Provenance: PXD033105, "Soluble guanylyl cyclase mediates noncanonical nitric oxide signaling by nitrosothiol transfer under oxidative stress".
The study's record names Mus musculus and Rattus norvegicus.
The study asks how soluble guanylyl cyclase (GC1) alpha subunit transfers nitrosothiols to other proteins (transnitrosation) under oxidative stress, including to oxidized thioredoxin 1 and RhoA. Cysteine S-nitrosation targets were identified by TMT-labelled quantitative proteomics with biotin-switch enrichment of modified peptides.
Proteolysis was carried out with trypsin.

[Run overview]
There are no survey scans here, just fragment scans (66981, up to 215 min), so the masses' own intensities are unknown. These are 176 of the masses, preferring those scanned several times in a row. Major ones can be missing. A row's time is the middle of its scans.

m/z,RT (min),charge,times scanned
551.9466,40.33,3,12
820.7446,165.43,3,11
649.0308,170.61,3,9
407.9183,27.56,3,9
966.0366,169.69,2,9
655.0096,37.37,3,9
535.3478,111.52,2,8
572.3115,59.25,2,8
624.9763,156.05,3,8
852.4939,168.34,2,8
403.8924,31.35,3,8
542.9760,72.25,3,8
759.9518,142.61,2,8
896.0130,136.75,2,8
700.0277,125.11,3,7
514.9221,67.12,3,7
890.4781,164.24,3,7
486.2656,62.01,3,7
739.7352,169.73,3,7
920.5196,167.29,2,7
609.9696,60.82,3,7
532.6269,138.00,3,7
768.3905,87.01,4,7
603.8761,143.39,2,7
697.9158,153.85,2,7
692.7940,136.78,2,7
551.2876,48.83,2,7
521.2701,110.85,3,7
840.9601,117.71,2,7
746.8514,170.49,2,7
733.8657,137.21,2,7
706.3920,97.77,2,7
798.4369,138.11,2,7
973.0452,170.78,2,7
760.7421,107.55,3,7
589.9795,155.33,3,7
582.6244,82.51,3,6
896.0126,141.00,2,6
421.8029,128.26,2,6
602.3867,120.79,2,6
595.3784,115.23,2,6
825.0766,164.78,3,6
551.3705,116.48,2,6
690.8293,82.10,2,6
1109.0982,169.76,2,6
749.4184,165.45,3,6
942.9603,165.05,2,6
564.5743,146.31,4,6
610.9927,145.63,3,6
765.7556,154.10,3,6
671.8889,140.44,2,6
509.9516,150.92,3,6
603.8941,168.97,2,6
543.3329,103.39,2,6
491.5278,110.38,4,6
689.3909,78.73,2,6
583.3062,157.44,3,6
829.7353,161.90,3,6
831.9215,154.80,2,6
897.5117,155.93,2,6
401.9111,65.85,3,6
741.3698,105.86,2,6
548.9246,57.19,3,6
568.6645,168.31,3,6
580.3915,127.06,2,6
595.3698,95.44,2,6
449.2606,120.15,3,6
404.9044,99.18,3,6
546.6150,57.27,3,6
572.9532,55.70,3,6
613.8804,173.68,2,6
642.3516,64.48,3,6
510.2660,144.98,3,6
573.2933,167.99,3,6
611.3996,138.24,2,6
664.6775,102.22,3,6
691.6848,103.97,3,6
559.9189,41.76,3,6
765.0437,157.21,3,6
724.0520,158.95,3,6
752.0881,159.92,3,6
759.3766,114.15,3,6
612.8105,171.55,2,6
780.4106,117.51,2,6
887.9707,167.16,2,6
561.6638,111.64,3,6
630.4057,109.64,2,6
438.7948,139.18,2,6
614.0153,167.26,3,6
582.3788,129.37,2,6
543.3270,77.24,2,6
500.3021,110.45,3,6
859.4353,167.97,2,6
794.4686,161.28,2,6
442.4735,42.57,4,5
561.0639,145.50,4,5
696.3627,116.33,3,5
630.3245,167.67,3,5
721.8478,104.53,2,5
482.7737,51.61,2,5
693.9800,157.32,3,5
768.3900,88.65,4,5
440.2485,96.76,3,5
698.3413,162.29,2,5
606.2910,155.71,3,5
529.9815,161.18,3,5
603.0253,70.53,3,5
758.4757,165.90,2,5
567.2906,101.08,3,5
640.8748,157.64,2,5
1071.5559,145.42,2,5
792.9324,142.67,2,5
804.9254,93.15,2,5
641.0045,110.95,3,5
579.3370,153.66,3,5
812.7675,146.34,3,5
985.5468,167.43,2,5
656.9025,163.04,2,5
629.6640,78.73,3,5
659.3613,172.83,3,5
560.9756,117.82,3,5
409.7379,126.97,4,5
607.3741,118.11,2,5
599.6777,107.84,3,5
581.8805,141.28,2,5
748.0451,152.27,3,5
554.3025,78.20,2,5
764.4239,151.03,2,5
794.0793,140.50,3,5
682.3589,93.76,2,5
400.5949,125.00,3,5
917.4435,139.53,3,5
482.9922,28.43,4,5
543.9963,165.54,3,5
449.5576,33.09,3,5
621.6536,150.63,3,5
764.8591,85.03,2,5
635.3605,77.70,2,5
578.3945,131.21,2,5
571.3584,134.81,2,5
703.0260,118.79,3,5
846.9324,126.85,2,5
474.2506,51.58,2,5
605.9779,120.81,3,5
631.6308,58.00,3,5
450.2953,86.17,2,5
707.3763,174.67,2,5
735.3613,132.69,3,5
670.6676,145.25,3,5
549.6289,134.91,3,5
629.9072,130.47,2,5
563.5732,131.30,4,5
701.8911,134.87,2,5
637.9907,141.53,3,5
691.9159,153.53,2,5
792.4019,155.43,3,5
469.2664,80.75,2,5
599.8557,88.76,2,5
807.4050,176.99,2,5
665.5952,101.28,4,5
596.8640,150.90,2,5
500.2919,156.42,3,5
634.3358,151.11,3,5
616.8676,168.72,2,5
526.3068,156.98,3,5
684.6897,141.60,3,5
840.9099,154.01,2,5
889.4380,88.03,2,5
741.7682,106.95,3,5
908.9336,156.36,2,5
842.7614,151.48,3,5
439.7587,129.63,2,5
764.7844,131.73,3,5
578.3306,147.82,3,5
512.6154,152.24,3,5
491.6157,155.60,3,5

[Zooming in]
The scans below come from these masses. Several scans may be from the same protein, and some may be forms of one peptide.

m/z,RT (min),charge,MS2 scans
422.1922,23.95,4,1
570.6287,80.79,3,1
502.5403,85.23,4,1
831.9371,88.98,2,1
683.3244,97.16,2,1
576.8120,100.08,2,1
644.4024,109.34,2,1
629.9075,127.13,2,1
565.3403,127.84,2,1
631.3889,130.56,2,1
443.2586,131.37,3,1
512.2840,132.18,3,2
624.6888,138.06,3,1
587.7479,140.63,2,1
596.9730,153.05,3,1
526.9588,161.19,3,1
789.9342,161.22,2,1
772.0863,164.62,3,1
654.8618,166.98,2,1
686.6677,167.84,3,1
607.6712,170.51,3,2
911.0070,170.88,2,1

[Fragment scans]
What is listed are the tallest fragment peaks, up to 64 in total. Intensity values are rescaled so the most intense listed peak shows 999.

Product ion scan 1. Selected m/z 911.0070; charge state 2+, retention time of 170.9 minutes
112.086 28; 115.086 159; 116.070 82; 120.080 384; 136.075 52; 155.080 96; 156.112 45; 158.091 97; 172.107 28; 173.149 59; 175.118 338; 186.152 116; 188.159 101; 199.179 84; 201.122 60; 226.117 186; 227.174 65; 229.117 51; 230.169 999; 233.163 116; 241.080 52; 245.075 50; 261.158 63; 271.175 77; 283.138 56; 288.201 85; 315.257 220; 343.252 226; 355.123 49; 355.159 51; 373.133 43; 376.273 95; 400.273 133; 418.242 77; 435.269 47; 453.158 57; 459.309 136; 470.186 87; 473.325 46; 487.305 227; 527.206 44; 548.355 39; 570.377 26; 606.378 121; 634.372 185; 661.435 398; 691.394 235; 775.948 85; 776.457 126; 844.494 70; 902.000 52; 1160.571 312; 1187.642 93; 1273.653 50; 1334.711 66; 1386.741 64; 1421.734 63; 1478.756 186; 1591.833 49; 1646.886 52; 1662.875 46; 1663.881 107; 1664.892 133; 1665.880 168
Call: (tmt)-IGSFGPQEDLLFLR
Conf.: 0.99
From: Acetyl-CoA carboxylase 1 (Acaca, P11497, Rattus norvegicus)
Fragment assignments: 112.086 (immonium R-NH3), 120.080 (immonium F), 155.080 (internal GP), 158.091 (y1-NH3), 175.118 (y1), 199.179 (internal LL-CO), 201.122 (internal DL-CO), 226.117 (internal PQ), 227.174 (internal LL), 229.117 (internal DL), 230.169 (cleaved tag), 233.163 (internal LF-CO), 245.075 (internal ED), 261.158 (internal LF), 271.175 (y2-NH3), 283.138 (internal GPQ), 288.201 (y2), 315.257 (a1), 343.252 (b1), 355.123 (internal QED-H2O), 355.159 (internal PQE), 373.133 (internal QED), 400.273 (b2), 418.242 (y3-NH3), 435.269 (y3), 459.309 (a3), 470.186 (internal PQED), 487.305 (b3), 548.355 (y4), 606.378 (a4), 634.372 (b4), 661.435 (y5), 691.394 (b5), 776.457 (y6), 902.000 (precursor-H2O²⁺), 1160.571 (b9), 1187.642 (y10), 1273.653 (b10), 1334.711 (y11), 1386.741 (b11), 1421.734 (y12), 1478.756 (y13), 1646.886 (b13)

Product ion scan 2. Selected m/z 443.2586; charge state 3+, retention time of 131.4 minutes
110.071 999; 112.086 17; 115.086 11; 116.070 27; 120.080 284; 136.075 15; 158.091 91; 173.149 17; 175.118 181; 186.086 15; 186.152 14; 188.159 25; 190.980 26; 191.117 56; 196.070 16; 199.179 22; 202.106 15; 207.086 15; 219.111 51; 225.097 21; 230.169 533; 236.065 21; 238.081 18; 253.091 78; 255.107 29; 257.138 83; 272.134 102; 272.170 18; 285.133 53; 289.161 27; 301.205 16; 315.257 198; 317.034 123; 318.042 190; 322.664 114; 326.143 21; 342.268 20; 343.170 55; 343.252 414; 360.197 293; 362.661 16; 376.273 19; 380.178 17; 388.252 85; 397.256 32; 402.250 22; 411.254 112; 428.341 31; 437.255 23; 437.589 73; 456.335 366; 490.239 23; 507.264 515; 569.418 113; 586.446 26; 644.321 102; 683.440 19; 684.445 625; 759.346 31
Call: (tmt)-LLLDHFANR
Conf.: 0.75
Could also be: (tmt)-ILLDHFANR [0.25]
Leucine and isoleucine cannot be told apart here.
From: Neurogenic locus notch homolog protein 3 (Notch3, Q9R172, Rattus norvegicus) (or a close relative)
Fragment assignments for the first candidate: 110.071 (immonium H), 112.086 (immonium R-NH3), 120.080 (immonium F), 158.091 (y1-NH3), 175.118 (y1), 186.086 (internal AN), 191.117 (internal FA-CO), 219.111 (internal FA), 225.097 (internal DH-CO), 230.169 (cleaved tag), 253.091 (internal DH), 257.138 (internal HF-CO), 272.134 (y2-NH3), 285.133 (internal HF), 289.161 (y2), 315.257 (a1), 322.664 (y5²⁺), 343.170 (y3-NH3), 343.252 (b1), 360.197 (y3), 380.178 (y6²⁺), 402.250 (b5-H2O²⁺), 411.254 (b5²⁺), 428.341 (a2), 437.255 (precursor-H2O³⁺), 456.335 (b2), 490.239 (y4-NH3), 507.264 (y4), 569.418 (b3), 644.321 (y5), 684.445 (b4), 759.346 (y6)

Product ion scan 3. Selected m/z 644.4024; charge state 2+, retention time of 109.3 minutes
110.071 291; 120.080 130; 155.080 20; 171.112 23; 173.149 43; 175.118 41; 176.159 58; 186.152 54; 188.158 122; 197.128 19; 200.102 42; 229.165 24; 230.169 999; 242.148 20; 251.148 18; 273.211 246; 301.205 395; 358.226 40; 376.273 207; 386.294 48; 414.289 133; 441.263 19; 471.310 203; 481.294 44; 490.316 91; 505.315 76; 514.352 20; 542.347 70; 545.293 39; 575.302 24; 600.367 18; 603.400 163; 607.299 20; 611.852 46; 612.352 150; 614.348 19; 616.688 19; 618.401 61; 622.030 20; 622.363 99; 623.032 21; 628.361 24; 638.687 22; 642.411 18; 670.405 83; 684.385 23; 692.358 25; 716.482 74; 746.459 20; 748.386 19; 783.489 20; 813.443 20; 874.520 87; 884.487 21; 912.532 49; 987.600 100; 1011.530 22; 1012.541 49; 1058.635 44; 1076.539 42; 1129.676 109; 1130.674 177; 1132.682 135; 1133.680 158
Call: (tmt)-ALGAQIEK(tmt)
Conf.: 0.99
From: UBL fusion protein SDE2 (Sde2, Q5BJN8, Rattus norvegicus)
Fragment assignments: 230.169 (cleaved tag), 242.148 (internal LGA), 273.211 (a1), 301.205 (b1), 376.273 (y1), 386.294 (a2), 414.289 (b2), 471.310 (b3), 505.315 (y2), 514.352 (a4), 542.347 (b4), 618.401 (y3), 642.411 (a5), 670.405 (b5), 746.459 (y4), 783.489 (b6), 874.520 (y6), 912.532 (b7), 987.600 (y7)

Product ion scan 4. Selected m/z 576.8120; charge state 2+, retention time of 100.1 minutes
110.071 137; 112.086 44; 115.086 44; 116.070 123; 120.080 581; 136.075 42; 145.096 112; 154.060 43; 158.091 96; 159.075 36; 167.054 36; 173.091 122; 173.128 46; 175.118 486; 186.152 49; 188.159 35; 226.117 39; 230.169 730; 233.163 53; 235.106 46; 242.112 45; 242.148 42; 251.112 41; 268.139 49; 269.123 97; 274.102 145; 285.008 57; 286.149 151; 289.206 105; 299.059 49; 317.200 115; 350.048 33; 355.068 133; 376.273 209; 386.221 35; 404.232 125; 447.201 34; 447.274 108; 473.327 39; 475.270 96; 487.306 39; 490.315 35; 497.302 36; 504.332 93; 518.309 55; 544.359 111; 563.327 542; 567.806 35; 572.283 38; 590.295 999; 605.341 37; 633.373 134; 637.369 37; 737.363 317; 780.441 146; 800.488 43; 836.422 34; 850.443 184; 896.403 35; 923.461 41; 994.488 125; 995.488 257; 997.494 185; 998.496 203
Call: (tmt)-SSADFLQR
Conf.: 0.99
From: Neurogenic locus notch homolog protein 3 (Notch3, Q9R172, Rattus norvegicus)
Fragment assignments: 112.086 (immonium R-NH3), 120.080 (immonium F), 158.091 (y1-NH3), 159.075 (internal SA), 175.118 (y1), 230.169 (cleaved tag), 242.148 (internal LQ), 274.102 (internal SAD), 286.149 (y2-NH3), 289.206 (a1), 317.200 (b1), 386.221 (b2-H2O), 404.232 (b2), 447.274 (a3), 475.270 (b3), 563.327 (y4), 567.806 (precursor-H2O²⁺), 572.283 (b4-H2O), 590.295 (b4), 737.363 (b5), 836.422 (y7), 850.443 (b6)

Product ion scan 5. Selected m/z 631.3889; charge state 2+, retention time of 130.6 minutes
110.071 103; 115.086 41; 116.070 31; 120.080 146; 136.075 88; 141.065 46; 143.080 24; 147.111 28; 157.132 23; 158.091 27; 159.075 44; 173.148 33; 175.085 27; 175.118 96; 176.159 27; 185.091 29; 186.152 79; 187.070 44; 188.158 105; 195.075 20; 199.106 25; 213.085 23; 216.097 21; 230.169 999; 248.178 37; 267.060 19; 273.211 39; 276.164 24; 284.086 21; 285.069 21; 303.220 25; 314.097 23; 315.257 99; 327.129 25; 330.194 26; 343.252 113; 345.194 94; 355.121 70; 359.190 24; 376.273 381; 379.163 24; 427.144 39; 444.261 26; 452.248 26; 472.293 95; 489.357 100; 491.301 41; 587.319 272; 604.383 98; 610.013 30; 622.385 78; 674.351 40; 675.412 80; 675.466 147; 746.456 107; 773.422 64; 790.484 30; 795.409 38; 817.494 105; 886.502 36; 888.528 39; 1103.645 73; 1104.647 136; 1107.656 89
Call: (tmt)-LEDSVLK(tmt)
Conf.: 0.99
From: UBL fusion protein SDE2 (Sde2, Q5BJN8, Rattus norvegicus)
Fragment assignments: 230.169 (cleaved tag), 315.257 (a1), 343.252 (b1), 376.273 (y1), 472.293 (b2), 489.357 (y2), 587.319 (b3), 622.385 (precursor-H2O²⁺), 674.351 (b4), 773.422 (b5), 790.484 (y5), 886.502 (b6)

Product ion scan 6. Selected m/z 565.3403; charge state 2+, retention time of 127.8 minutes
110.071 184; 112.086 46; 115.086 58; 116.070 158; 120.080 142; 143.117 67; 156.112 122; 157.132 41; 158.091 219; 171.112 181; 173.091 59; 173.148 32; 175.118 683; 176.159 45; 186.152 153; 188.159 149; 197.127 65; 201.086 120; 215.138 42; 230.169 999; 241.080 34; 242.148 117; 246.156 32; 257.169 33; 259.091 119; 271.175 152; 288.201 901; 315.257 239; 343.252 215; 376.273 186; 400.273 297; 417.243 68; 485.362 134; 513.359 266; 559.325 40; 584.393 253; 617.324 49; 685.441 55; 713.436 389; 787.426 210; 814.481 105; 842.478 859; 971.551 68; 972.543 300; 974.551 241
Call: (tmt)-IGLAEEIR
Conf.: 0.99
From: Acetyl-CoA carboxylase 1 (Acaca, P11497, Rattus norvegicus)
Fragment assignments: 112.086 (immonium R-NH3), 143.117 (internal GL-CO), 158.091 (y1-NH3), 171.112 (internal GL), 173.091 (internal AE-CO), 175.118 (y1), 201.086 (internal AE), 230.169 (cleaved tag), 241.080 (internal EE-H2O), 242.148 (internal GLA), 259.091 (internal EE), 271.175 (y2-NH3), 288.201 (y2), 315.257 (a1), 343.252 (b1), 400.273 (b2), 417.243 (y3), 485.362 (a3), 513.359 (b3), 584.393 (b4), 617.324 (y5), 685.441 (a5), 713.436 (b5), 787.426 (y7), 814.481 (a6), 842.478 (b6)

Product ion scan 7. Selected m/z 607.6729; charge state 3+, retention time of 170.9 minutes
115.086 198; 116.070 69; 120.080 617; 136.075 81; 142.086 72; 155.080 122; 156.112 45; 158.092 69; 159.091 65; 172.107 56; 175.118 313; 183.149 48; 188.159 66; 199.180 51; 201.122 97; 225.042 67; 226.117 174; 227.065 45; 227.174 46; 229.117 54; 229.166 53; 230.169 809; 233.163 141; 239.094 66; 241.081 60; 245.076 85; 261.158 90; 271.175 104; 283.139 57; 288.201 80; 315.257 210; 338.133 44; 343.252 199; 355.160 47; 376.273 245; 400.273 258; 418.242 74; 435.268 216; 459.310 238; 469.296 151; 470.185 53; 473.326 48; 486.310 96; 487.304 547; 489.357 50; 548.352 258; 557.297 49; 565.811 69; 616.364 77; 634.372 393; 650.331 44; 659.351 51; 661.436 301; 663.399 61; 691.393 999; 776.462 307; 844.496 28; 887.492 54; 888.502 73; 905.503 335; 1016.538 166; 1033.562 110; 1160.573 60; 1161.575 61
Same neutral mass as scan 1, in a different charge state and at about the same time. Shared peaks include scan 1's b5, b9, y1, y2, y3, y4, y5 and y6.
Call: (tmt)-IGSFGPQEDLLFLR
Conf.: 0.99
From: Acetyl-CoA carboxylase 1 (Acaca, P11497, Rattus norvegicus)
Fragment assignments: 120.080 (immonium F), 155.080 (internal GP), 158.092 (y1-NH3), 175.118 (y1), 199.180 (internal LL-CO), 201.122 (internal DL-CO), 226.117 (internal PQ), 227.065 (internal ED-H2O), 227.174 (internal LL), 229.117 (internal DL), 230.169 (cleaved tag), 233.163 (internal LF-CO), 245.076 (internal ED), 261.158 (internal LF), 271.175 (y2-NH3), 283.139 (internal GPQ), 288.201 (y2), 315.257 (a1), 343.252 (b1), 355.160 (internal PQE), 400.273 (b2), 418.242 (y3-NH3), 435.268 (y3), 459.310 (a3), 469.296 (b3-H2O), 470.185 (internal PQED), 487.304 (b3), 548.352 (y4), 557.297 (y9-NH3²⁺), 565.811 (y9²⁺), 616.364 (b4-H2O), 634.372 (b4), 661.436 (y5), 663.399 (a5), 691.393 (b5), 776.462 (y6), 887.492 (y7-H2O), 905.503 (y7), 1016.538 (y8-NH3), 1033.562 (y8), 1160.573 (b9), 1161.575 (b9 isotope)

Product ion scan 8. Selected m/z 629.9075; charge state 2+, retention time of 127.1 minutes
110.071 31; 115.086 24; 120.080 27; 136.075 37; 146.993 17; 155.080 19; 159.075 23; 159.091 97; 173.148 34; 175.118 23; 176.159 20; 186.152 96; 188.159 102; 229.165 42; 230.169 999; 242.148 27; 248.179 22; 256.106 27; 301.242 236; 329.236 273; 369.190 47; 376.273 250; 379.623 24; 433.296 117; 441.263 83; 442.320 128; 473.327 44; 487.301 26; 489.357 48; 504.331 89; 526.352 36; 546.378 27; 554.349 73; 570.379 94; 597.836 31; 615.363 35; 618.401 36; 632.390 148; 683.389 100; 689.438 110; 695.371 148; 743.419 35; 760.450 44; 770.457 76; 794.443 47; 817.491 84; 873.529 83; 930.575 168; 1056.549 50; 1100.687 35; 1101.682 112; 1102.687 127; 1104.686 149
Call: (tmt)-VLQAELK(tmt)
Conf.: 0.99
From: Acetyl-CoA carboxylase 1 (Acaca, P11497, Rattus norvegicus)
Fragment assignments: 230.169 (cleaved tag), 301.242 (a1), 329.236 (b1), 376.273 (y1), 442.320 (b2), 489.357 (y2), 570.379 (b3), 618.401 (y3), 689.438 (y4), 770.457 (b5), 817.491 (y5), 930.575 (y6)

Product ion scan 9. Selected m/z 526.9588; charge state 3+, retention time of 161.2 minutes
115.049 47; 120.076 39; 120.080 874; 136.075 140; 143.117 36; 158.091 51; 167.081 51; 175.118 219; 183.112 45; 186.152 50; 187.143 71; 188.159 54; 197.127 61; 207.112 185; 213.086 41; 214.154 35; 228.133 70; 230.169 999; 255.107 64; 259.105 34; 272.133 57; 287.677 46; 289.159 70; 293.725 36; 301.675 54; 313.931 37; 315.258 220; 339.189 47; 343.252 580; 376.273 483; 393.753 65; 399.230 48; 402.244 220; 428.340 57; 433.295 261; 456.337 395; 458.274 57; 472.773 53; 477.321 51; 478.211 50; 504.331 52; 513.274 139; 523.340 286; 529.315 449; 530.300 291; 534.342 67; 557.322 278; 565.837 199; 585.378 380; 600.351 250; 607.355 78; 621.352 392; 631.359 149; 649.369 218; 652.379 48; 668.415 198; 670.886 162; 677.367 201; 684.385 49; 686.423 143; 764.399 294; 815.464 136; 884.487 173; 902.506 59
Call: (tmt)-LLETESFQLNR
Conf.: 0.99
From: Acetyl-CoA carboxylase 1 (Acaca, P11497, Rattus norvegicus)
Fragment assignments: 120.080 (immonium F), 158.091 (y1-NH3), 175.118 (y1), 228.133 (internal LN), 230.169 (cleaved tag), 272.133 (y2-NH3), 289.159 (y2), 315.258 (a1), 339.189 (y5²⁺), 343.252 (b1), 402.244 (y3), 428.340 (a2), 456.337 (b2), 513.274 (y4-NH3), 530.300 (y4), 585.378 (b3), 668.415 (b4-H2O), 677.367 (y5), 686.423 (b4), 764.399 (y6), 815.464 (b5), 884.487 (b6-H2O), 902.506 (b6)

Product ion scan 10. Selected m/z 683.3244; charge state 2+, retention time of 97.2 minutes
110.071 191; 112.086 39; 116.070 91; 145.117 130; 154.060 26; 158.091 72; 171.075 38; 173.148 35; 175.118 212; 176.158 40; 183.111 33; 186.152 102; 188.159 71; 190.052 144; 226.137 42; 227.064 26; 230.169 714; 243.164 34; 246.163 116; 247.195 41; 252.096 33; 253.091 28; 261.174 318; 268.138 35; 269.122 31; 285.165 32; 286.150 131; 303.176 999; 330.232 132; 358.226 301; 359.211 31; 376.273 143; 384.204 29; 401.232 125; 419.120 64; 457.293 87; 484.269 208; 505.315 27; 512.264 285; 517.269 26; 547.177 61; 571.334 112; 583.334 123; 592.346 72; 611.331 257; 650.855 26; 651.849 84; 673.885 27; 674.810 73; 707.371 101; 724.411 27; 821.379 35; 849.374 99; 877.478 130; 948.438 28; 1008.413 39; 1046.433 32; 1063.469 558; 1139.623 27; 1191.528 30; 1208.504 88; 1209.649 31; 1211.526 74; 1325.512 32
Call: (tmt)-QVNC(mmts)EVDQR
Conf.: 0.99
From: Acetyl-CoA carboxylase 1 (Acaca, P11497, Rattus norvegicus)
Fragment assignments: 112.086 (immonium R-NH3), 158.091 (y1-NH3), 175.118 (y1), 230.169 (cleaved tag), 285.165 (y2-H2O), 286.150 (y2-NH3), 303.176 (y2), 330.232 (a1), 358.226 (b1), 457.293 (b2), 517.269 (y4), 571.334 (b3), 674.810 (precursor-NH3²⁺), 821.379 (a5), 849.374 (b5), 948.438 (b6), 1008.413 (y8), 1046.433 (b7-NH3), 1063.469 (b7), 1191.528 (b8)

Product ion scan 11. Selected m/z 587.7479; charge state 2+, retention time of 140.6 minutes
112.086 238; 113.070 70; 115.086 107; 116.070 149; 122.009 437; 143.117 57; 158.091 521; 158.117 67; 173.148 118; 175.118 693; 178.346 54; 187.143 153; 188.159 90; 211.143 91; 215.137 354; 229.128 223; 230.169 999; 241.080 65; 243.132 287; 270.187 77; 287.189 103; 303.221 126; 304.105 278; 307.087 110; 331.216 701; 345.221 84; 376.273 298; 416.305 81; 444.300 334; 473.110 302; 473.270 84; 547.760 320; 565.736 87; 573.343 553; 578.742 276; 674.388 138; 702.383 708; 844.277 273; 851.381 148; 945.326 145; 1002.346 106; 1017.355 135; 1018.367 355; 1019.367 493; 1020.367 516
Call: (tmt)-TIEEC(mmts)C(mmts)R
Conf.: 0.99
From: Tripartite motif-containing protein 55 (Trim55, Q5PQN5, Rattus norvegicus)
Fragment assignments: 112.086 (immonium R-NH3), 158.091 (y1-NH3), 175.118 (y1), 215.137 (internal IE-CO), 230.169 (cleaved tag), 243.132 (internal IE), 303.221 (a1), 307.087 (y2-NH3), 331.216 (b1), 416.305 (a2), 444.300 (b2), 473.110 (y3), 573.343 (b3), 578.742 (precursor-H2O²⁺), 674.388 (a4), 702.383 (b4), 844.277 (y6), 851.381 (b5)

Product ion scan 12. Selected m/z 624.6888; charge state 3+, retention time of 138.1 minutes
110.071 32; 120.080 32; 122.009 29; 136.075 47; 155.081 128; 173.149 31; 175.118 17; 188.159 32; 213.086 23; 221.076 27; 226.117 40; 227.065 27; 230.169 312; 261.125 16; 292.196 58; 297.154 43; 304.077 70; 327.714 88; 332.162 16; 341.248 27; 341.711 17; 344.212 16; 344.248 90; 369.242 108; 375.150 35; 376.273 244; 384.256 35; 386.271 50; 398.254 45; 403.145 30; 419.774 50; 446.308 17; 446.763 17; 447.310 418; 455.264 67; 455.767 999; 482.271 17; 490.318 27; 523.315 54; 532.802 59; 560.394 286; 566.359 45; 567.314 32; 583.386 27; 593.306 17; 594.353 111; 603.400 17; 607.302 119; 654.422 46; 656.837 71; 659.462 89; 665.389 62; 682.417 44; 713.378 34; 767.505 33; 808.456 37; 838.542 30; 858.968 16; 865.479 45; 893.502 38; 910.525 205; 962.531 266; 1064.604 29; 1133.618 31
Call: (tmt)-RPGAALDPGC(mmts)VIAK(tmt)
Conf.: 0.99
From: Acetyl-CoA carboxylase 1 (Acaca, P11497, Rattus norvegicus)
Fragment assignments: 155.081 (internal PG), 213.086 (internal DP), 226.117 (internal PGA), 230.169 (cleaved tag), 297.154 (internal PGAA), 304.077 (internal PGC(mmts)), 341.711 (b5²⁺), 376.273 (y1), 386.271 (b1), 398.254 (b6²⁺), 403.145 (internal PGC(mmts)V), 446.763 (b7-H2O²⁺), 447.310 (y2), 455.767 (b7²⁺), 523.315 (b3-NH3), 532.802 (b9²⁺), 560.394 (y3), 594.353 (b4-NH3), 607.302 (b10²⁺), 654.422 (a5), 656.837 (b11²⁺), 659.462 (y4), 665.389 (b5-NH3), 682.417 (b5), 713.378 (b12²⁺), 808.456 (y5), 865.479 (y6), 893.502 (b7-NH3), 910.525 (b7), 962.531 (y7), 1064.604 (b9)

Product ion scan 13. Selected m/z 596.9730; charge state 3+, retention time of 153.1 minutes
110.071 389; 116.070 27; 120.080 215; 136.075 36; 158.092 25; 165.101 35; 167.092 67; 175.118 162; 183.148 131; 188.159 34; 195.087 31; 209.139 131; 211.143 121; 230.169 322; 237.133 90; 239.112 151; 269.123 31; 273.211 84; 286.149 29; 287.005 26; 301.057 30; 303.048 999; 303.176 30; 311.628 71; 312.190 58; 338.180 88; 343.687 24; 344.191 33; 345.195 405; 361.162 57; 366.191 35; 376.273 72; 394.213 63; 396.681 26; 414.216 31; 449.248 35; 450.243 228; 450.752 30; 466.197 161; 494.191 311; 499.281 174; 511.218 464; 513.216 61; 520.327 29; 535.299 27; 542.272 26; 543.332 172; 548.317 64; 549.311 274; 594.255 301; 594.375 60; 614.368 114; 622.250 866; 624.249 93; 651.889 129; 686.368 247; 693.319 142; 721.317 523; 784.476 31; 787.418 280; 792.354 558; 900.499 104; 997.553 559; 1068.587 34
Call: (tmt)-DC(mmts)QVAPLTHVFQR
Conf.: 0.99
From: Tripartite motif-containing protein 55 (Trim55, Q5PQN5, Rattus norvegicus)
Fragment assignments: 110.071 (immonium H), 120.080 (immonium F), 158.092 (y1-NH3), 175.118 (y1), 183.148 (internal PL-CO), 209.139 (internal HV-CO), 211.143 (internal PL), 230.169 (cleaved tag), 237.133 (internal HV), 239.112 (internal TH), 286.149 (y2-NH3), 303.176 (y2), 312.190 (internal PLT), 338.180 (internal THV), 343.687 (y5²⁺), 345.195 (b1), 394.213 (y6²⁺), 449.248 (internal PLTH), 450.243 (y3), 450.752 (y7²⁺), 466.197 (a2), 494.191 (b2), 499.281 (y8²⁺), 548.317 (internal PLTHV), 549.311 (y4), 594.255 (a3), 622.250 (b3), 686.368 (y5), 693.319 (a4), 721.317 (b4), 787.418 (y6), 792.354 (b5), 900.499 (y7), 997.553 (y8), 1068.587 (y9)
Likely also present: (tmt)-VVDALGNAIDGK(tmt)GPVGSK(tmt), 4+, precursor 596.86. Ions: 376.273 (y1), 520.327 (y3), 543.332 (b3), 614.368 (b4), 784.476 (b6)

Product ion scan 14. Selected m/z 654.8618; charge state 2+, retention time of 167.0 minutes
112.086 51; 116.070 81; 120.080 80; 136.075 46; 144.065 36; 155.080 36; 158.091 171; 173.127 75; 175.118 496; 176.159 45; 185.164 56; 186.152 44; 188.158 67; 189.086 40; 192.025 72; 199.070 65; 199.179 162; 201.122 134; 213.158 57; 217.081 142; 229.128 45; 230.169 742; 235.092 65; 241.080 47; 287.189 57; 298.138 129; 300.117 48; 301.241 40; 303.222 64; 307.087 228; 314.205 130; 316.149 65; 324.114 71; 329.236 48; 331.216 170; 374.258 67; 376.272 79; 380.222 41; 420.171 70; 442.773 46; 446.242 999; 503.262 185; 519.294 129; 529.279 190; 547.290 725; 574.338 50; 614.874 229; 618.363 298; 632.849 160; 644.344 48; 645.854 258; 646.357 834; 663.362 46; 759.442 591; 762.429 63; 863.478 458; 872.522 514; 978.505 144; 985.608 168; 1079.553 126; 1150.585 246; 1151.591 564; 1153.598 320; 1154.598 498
Call: (tmt)-TDTVIILC(mmts)R
Conf.: 0.99
From: Calcyclin-binding protein (Cacybp, Q6AYK6, Rattus norvegicus)
Fragment assignments: 112.086 (immonium R-NH3), 158.091 (y1-NH3), 173.127 (internal TV-CO), 175.118 (y1), 185.164 (internal VI-CO), 189.086 (internal DT-CO), 199.070 (internal DT-H2O), 201.122 (internal TV), 213.158 (internal VI), 217.081 (internal DT), 230.169 (cleaved tag), 298.138 (internal DTV-H2O), 303.222 (a1), 307.087 (y2-NH3), 314.205 (internal TVI), 316.149 (internal DTV), 324.114 (y2), 331.216 (b1), 420.171 (y3-NH3), 446.242 (b2), 519.294 (a3), 529.279 (b3-H2O), 547.290 (b3), 618.363 (a4), 645.854 (precursor-H2O²⁺), 646.357 (b4), 663.362 (y5), 759.442 (b5), 762.429 (y6), 863.478 (y7), 872.522 (b6), 978.505 (y8), 985.608 (b7)

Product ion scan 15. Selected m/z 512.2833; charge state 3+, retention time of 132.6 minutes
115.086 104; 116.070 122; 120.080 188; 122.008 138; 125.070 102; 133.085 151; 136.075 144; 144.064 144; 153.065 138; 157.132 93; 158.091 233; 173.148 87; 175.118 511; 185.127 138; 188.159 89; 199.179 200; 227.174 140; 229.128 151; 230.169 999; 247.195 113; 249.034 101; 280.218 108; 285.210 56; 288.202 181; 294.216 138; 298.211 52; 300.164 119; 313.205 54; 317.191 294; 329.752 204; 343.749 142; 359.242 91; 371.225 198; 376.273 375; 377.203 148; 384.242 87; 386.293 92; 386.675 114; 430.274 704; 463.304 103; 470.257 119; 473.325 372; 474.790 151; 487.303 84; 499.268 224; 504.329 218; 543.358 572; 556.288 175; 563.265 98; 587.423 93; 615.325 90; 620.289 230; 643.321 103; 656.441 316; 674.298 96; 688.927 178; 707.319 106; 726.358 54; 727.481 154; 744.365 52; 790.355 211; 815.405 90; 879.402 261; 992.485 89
Call: (tmt)-M(ox)ADGSTALILAAR
Conf.: 0.99
From: Neurogenic locus notch homolog protein 3 (Notch3, Q9R172, Rattus norvegicus)
Fragment assignments: 158.091 (y1-NH3), 175.118 (y1), 229.128 (y2-NH3), 230.169 (cleaved tag), 298.211 (internal ALI), 300.164 (y3-NH3), 317.191 (y3), 377.203 (b1), 384.242 (b2-CH4SO), 430.274 (y4), 499.268 (b3-CH4SO), 543.358 (y5), 556.288 (b4-CH4SO), 563.265 (b3), 620.289 (b4), 643.321 (b5-CH4SO), 656.441 (y6), 707.319 (b5), 727.481 (y7), 744.365 (b6-CH4SO), 790.355 (b6-H2O), 815.405 (b7-CH4SO), 879.402 (b7), 992.485 (b8)

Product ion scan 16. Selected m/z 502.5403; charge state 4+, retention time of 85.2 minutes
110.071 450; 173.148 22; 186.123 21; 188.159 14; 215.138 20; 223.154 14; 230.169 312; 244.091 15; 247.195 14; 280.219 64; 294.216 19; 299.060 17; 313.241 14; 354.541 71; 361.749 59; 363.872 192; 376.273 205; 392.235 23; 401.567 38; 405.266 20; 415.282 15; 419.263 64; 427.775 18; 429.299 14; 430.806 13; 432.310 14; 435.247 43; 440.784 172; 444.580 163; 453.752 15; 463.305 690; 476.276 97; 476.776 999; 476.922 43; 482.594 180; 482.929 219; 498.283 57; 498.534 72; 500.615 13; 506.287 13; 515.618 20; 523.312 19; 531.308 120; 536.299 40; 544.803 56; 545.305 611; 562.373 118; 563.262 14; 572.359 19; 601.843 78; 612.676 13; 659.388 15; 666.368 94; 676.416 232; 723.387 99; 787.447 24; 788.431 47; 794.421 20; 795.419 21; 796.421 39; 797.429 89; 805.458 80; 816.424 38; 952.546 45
Call: (tmt)-K(tmt)YSDHLENVSK(tmt)
Conf.: 0.99
From: Tripartite motif-containing protein 55 (Trim55, Q5PQN5, Rattus norvegicus)
Fragment assignments: 110.071 (immonium H), 230.169 (cleaved tag), 244.091 (internal EN), 294.216 (b1²⁺), 363.872 (b5³⁺), 376.273 (y1), 401.567 (b6³⁺), 419.263 (b3²⁺), 444.580 (b7³⁺), 463.305 (y2), 476.776 (b4²⁺), 482.594 (b8³⁺), 482.929 (b8³⁺ isotope), 498.283 (precursor-NH3⁴⁺), 498.534 (precursor-NH3⁴⁺ isotope), 515.618 (b9³⁺), 536.299 (b5-H2O²⁺), 545.305 (b5²⁺), 562.373 (y3), 601.843 (b6²⁺), 659.388 (y4-NH3), 666.368 (b7²⁺), 676.416 (y4), 723.387 (b8²⁺), 787.447 (y5-H2O), 788.431 (y5-NH3), 805.458 (y5), 952.546 (b4)

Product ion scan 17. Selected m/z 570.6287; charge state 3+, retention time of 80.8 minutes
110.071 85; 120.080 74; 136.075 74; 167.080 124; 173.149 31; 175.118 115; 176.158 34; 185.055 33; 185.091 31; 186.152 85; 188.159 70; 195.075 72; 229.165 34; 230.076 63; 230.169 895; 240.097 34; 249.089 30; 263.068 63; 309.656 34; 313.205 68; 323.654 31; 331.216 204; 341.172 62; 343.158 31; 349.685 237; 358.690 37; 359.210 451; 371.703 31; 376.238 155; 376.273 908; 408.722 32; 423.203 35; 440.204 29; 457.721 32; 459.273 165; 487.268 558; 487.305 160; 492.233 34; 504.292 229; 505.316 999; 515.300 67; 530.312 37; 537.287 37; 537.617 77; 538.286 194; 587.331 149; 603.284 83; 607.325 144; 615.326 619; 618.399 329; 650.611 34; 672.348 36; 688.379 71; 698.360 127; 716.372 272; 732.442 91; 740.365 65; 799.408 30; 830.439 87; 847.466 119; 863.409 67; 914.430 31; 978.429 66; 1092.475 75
Call: (tmt)-EQQTM(ox)DNLEK(tmt)
Conf.: 0.99
From: Tripartite motif-containing protein 55 (Trim55, Q5PQN5, Rattus norvegicus)
Fragment assignments: 230.076 (internal DN), 230.169 (cleaved tag), 249.089 (internal TM(ox)), 263.068 (internal M(ox)D), 331.216 (a1), 343.158 (internal DNL), 359.210 (b1), 376.273 (y1), 459.273 (a2), 487.268 (b2), 487.305 (y2-H2O), 505.316 (y2), 587.331 (a3), 615.326 (b3), 618.399 (y3), 688.379 (a4), 698.360 (b4-H2O), 716.372 (b4), 732.442 (y4), 799.408 (b5-CH4SO), 830.439 (y5-NH3), 847.466 (y5), 863.409 (b5), 914.430 (b6-CH4SO), 978.429 (b6), 1092.475 (b7)

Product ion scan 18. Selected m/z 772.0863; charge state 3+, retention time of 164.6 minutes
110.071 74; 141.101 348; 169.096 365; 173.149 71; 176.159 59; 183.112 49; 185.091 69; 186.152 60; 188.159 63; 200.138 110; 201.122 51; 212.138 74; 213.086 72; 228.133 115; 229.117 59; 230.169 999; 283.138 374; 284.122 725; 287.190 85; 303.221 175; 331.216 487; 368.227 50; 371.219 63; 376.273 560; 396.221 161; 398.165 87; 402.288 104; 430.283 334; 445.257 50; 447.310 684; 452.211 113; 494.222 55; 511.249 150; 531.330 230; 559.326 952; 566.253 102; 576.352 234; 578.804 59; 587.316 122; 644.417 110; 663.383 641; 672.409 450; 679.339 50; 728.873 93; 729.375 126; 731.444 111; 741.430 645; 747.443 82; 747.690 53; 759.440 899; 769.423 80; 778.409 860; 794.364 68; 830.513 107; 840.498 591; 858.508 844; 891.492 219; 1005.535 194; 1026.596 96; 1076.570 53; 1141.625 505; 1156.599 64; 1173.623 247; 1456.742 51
Call: (tmt)-TVELSVPADPANLDSEAK(tmt)
Conf.: 0.99
From: Acetyl-CoA carboxylase 1 (Acaca, P11497, Rattus norvegicus)
Fragment assignments: 141.101 (internal PA-CO), 169.096 (internal PA), 183.112 (internal LS-H2O), 185.091 (internal DP-CO), 200.138 (internal NL-CO), 201.122 (internal LS), 213.086 (internal DP), 228.133 (internal NL), 229.117 (internal VE), 230.169 (cleaved tag), 283.138 (internal PAN), 284.122 (internal PAD), 303.221 (a1), 331.216 (b1), 376.273 (y1), 396.221 (internal PANL), 398.165 (internal DPAN), 402.288 (a2), 430.283 (b2), 447.310 (y2), 452.211 (internal PADPA), 511.249 (internal PANLD), 531.330 (a3), 559.326 (b3), 566.253 (internal PADPAN), 576.352 (y3), 578.804 (y9-NH3²⁺), 587.316 (y9²⁺), 644.417 (a4), 663.383 (y4), 672.409 (b4), 728.873 (y12²⁺), 729.375 (y12²⁺ isotope), 731.444 (a5), 741.430 (b5-H2O), 759.440 (b5), 778.409 (y5), 830.513 (a6), 840.498 (b6-H2O), 858.508 (b6), 891.492 (y6), 1005.535 (y7), 1026.596 (b8), 1076.570 (y8), 1141.625 (b9), 1156.599 (y9-NH3), 1173.623 (y9), 1456.742 (y12)

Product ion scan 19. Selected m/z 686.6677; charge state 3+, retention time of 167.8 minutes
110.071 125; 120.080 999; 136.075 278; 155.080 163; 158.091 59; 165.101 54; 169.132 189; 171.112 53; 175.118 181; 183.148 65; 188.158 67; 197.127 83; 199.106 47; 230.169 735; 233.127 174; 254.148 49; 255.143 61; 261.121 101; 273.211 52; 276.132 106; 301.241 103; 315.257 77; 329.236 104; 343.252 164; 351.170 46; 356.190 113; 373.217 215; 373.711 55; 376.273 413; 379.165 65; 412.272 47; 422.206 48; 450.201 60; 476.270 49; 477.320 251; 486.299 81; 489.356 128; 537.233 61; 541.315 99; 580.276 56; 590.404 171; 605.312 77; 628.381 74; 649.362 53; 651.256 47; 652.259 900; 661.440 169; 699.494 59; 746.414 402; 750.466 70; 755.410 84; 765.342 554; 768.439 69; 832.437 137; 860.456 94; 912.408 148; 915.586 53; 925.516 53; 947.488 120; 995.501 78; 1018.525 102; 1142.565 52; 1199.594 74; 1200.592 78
Call: (tmt)-C(mmts)ASDIFQASNPYLPTR
Conf.: 0.99
From: Tripartite motif-containing protein 55 (Trim55, Q5PQN5, Rattus norvegicus)
Fragment assignments: 120.080 (immonium F), 136.075 (immonium Y), 158.091 (y1-NH3), 171.112 (internal PT-CO), 175.118 (y1), 199.106 (internal PT), 230.169 (cleaved tag), 233.127 (internal PY-CO), 261.121 (internal PY), 276.132 (internal FQ), 351.170 (a1), 356.190 (y3-NH3), 373.217 (y3), 373.711 (y6²⁺), 379.165 (b1), 422.206 (a2), 450.201 (b2), 486.299 (y4), 537.233 (b3), 649.362 (y5), 652.259 (b4), 746.414 (y6), 765.342 (b5), 860.456 (y7), 912.408 (b6), 947.488 (y8), 1018.525 (y9)

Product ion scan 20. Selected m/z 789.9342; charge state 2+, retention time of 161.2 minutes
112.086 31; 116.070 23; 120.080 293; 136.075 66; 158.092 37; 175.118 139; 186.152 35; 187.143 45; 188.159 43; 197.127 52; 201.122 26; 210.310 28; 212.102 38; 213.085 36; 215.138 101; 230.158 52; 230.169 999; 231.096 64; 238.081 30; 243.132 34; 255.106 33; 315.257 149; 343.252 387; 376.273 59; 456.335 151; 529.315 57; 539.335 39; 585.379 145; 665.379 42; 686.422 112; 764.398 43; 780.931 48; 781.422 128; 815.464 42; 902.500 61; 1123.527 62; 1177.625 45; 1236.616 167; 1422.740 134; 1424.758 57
Same neutral mass as scan 9, in a different charge state and at about the same time. The peaks in common include that scan's b1, b2, b3, b4, b5, b6, y1 and y6.
Call: (tmt)-LLETESFQLNR
Conf.: 0.99
From: Acetyl-CoA carboxylase 1 (Acaca, P11497, Rattus norvegicus)
Fragment assignments: 112.086 (immonium R-NH3), 120.080 (immonium F), 158.092 (y1-NH3), 175.118 (y1), 213.085 (internal ET-H2O), 215.138 (internal LE-CO), 230.169 (cleaved tag), 231.096 (internal ET), 243.132 (internal LE), 315.257 (a1), 343.252 (b1), 456.335 (b2), 585.379 (b3), 686.422 (b4), 764.398 (y6), 780.931 (precursor-H2O²⁺), 781.422 (precursor-NH3²⁺), 815.464 (b5), 902.500 (b6), 1123.527 (y9), 1177.625 (b8), 1236.616 (y10)

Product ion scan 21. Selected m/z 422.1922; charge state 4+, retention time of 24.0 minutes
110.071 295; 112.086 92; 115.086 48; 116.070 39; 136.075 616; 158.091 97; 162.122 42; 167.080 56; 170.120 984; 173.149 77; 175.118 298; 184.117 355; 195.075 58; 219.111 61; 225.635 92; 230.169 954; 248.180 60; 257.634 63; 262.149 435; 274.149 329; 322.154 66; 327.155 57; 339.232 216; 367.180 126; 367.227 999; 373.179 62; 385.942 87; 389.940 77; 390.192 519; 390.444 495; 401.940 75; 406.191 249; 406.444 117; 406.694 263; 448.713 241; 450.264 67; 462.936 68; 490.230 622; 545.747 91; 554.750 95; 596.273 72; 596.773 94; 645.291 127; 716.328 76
Call: (tmt)-HM(ox)EM(ox)YADRESR
Conf.: 0.99
From: Acetyl-CoA carboxylase 1 (Acaca, P11497, Rattus norvegicus)
Fragment assignments: 110.071 (immonium H), 112.086 (immonium R-NH3), 136.075 (immonium Y), 158.091 (y1-NH3), 175.118 (y1), 184.117 (b1²⁺), 230.169 (cleaved tag), 257.634 (b2²⁺), 262.149 (y2), 274.149 (y4²⁺), 322.154 (b3²⁺), 339.232 (a1), 367.180 (y6²⁺), 367.227 (b1), 373.179 (y3-H2O), 406.191 (precursor-CH4SO⁴⁺), 406.444 (precursor-CH4SO⁴⁺ isotope), 448.713 (y7²⁺), 450.264 (b2-CH4SO), 645.291 (y5-NH3), 716.328 (y6-NH3)

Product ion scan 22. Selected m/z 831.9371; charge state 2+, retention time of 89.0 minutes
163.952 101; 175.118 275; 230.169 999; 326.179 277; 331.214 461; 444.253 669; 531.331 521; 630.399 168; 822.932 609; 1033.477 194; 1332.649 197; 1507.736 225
Call: (tmt)-TVTVTETEETPAR
Conf.: 0.90
From: UBL fusion protein SDE2 (Sde2, Q5BJN8, Rattus norvegicus)
Fragment assignments: 175.118 (y1), 230.169 (cleaved tag), 326.179 (y3-NH3), 331.214 (b1), 444.253 (y4), 531.331 (b3), 630.399 (b4), 822.932 (precursor-H2O²⁺), 1033.477 (y9), 1332.649 (y12)

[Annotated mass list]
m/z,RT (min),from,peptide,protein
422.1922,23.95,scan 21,(tmt)-HM(ox)EM(ox)YADRESR,Acaca
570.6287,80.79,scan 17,(tmt)-EQQTM(ox)DNLEK(tmt),Trim55
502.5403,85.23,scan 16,(tmt)-K(tmt)YSDHLENVSK(tmt),Trim55
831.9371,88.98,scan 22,(tmt)-TVTVTETEETPAR,Sde2
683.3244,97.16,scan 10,(tmt)-QVNC(mmts)EVDQR,Acaca
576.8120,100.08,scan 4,(tmt)-SSADFLQR,Notch3
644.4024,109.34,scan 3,(tmt)-ALGAQIEK(tmt),Sde2
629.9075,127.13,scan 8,(tmt)-VLQAELK(tmt),Acaca
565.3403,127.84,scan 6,(tmt)-IGLAEEIR,Acaca
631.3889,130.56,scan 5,(tmt)-LEDSVLK(tmt),Sde2
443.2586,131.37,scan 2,(tmt)-LLLDHFANR (I or L uncertain),Notch3 (or a close relative)
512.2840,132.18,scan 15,(tmt)-M(ox)ADGSTALILAAR,Notch3
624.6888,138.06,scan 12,(tmt)-RPGAALDPGC(mmts)VIAK(tmt),Acaca
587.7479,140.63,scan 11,(tmt)-TIEEC(mmts)C(mmts)R,Trim55
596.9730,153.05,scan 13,(tmt)-DC(mmts)QVAPLTHVFQR,Trim55
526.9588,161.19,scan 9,(tmt)-LLETESFQLNR,Acaca
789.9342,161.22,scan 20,(tmt)-LLETESFQLNR,Acaca
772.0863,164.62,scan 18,(tmt)-TVELSVPADPANLDSEAK(tmt),Acaca
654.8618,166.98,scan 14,(tmt)-TDTVIILC(mmts)R,Cacybp
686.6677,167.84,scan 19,(tmt)-C(mmts)ASDIFQASNPYLPTR,Trim55
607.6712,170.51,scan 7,(tmt)-IGSFGPQEDLLFLR,Acaca
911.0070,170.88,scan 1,(tmt)-IGSFGPQEDLLFLR,Acaca

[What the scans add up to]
- Scans 1, 6, 7, 8, 9, 10, 12, 18, 20 and 21: 8 peptides of Acetyl-CoA carboxylase 1 (Acaca, P11497, Rattus norvegicus). These scans cover residues 596-606, 803-816, 1338-1346, 1507-1513, 1687-1700, 1723-1730, 1991-2008 and 2103-2113 of its 2345 residues.
- Scans 2, 4 and 15: 3 peptides of Neurogenic locus notch homolog protein 3 (Notch3, Q9R172, Rattus norvegicus). These scans cover residues 1529-1536, 1905-1917 and 1992-2000 of its 2319 residues. 1 of the peptides could also come from a close relative.
- Scans 3, 5 and 22: 3 peptides of UBL fusion protein SDE2 (Sde2, Q5BJN8, Rattus norvegicus). These scans cover residues 87-94, 167-173 and 315-327 of its 448 residues.
- Scans 11, 13, 16, 17 and 19: 5 peptides of Tripartite motif-containing protein 55 (Trim55, Q5PQN5, Rattus norvegicus). These scans cover residues 13-22, 50-65, 155-167, 199-205 and 250-260 of its 545 residues.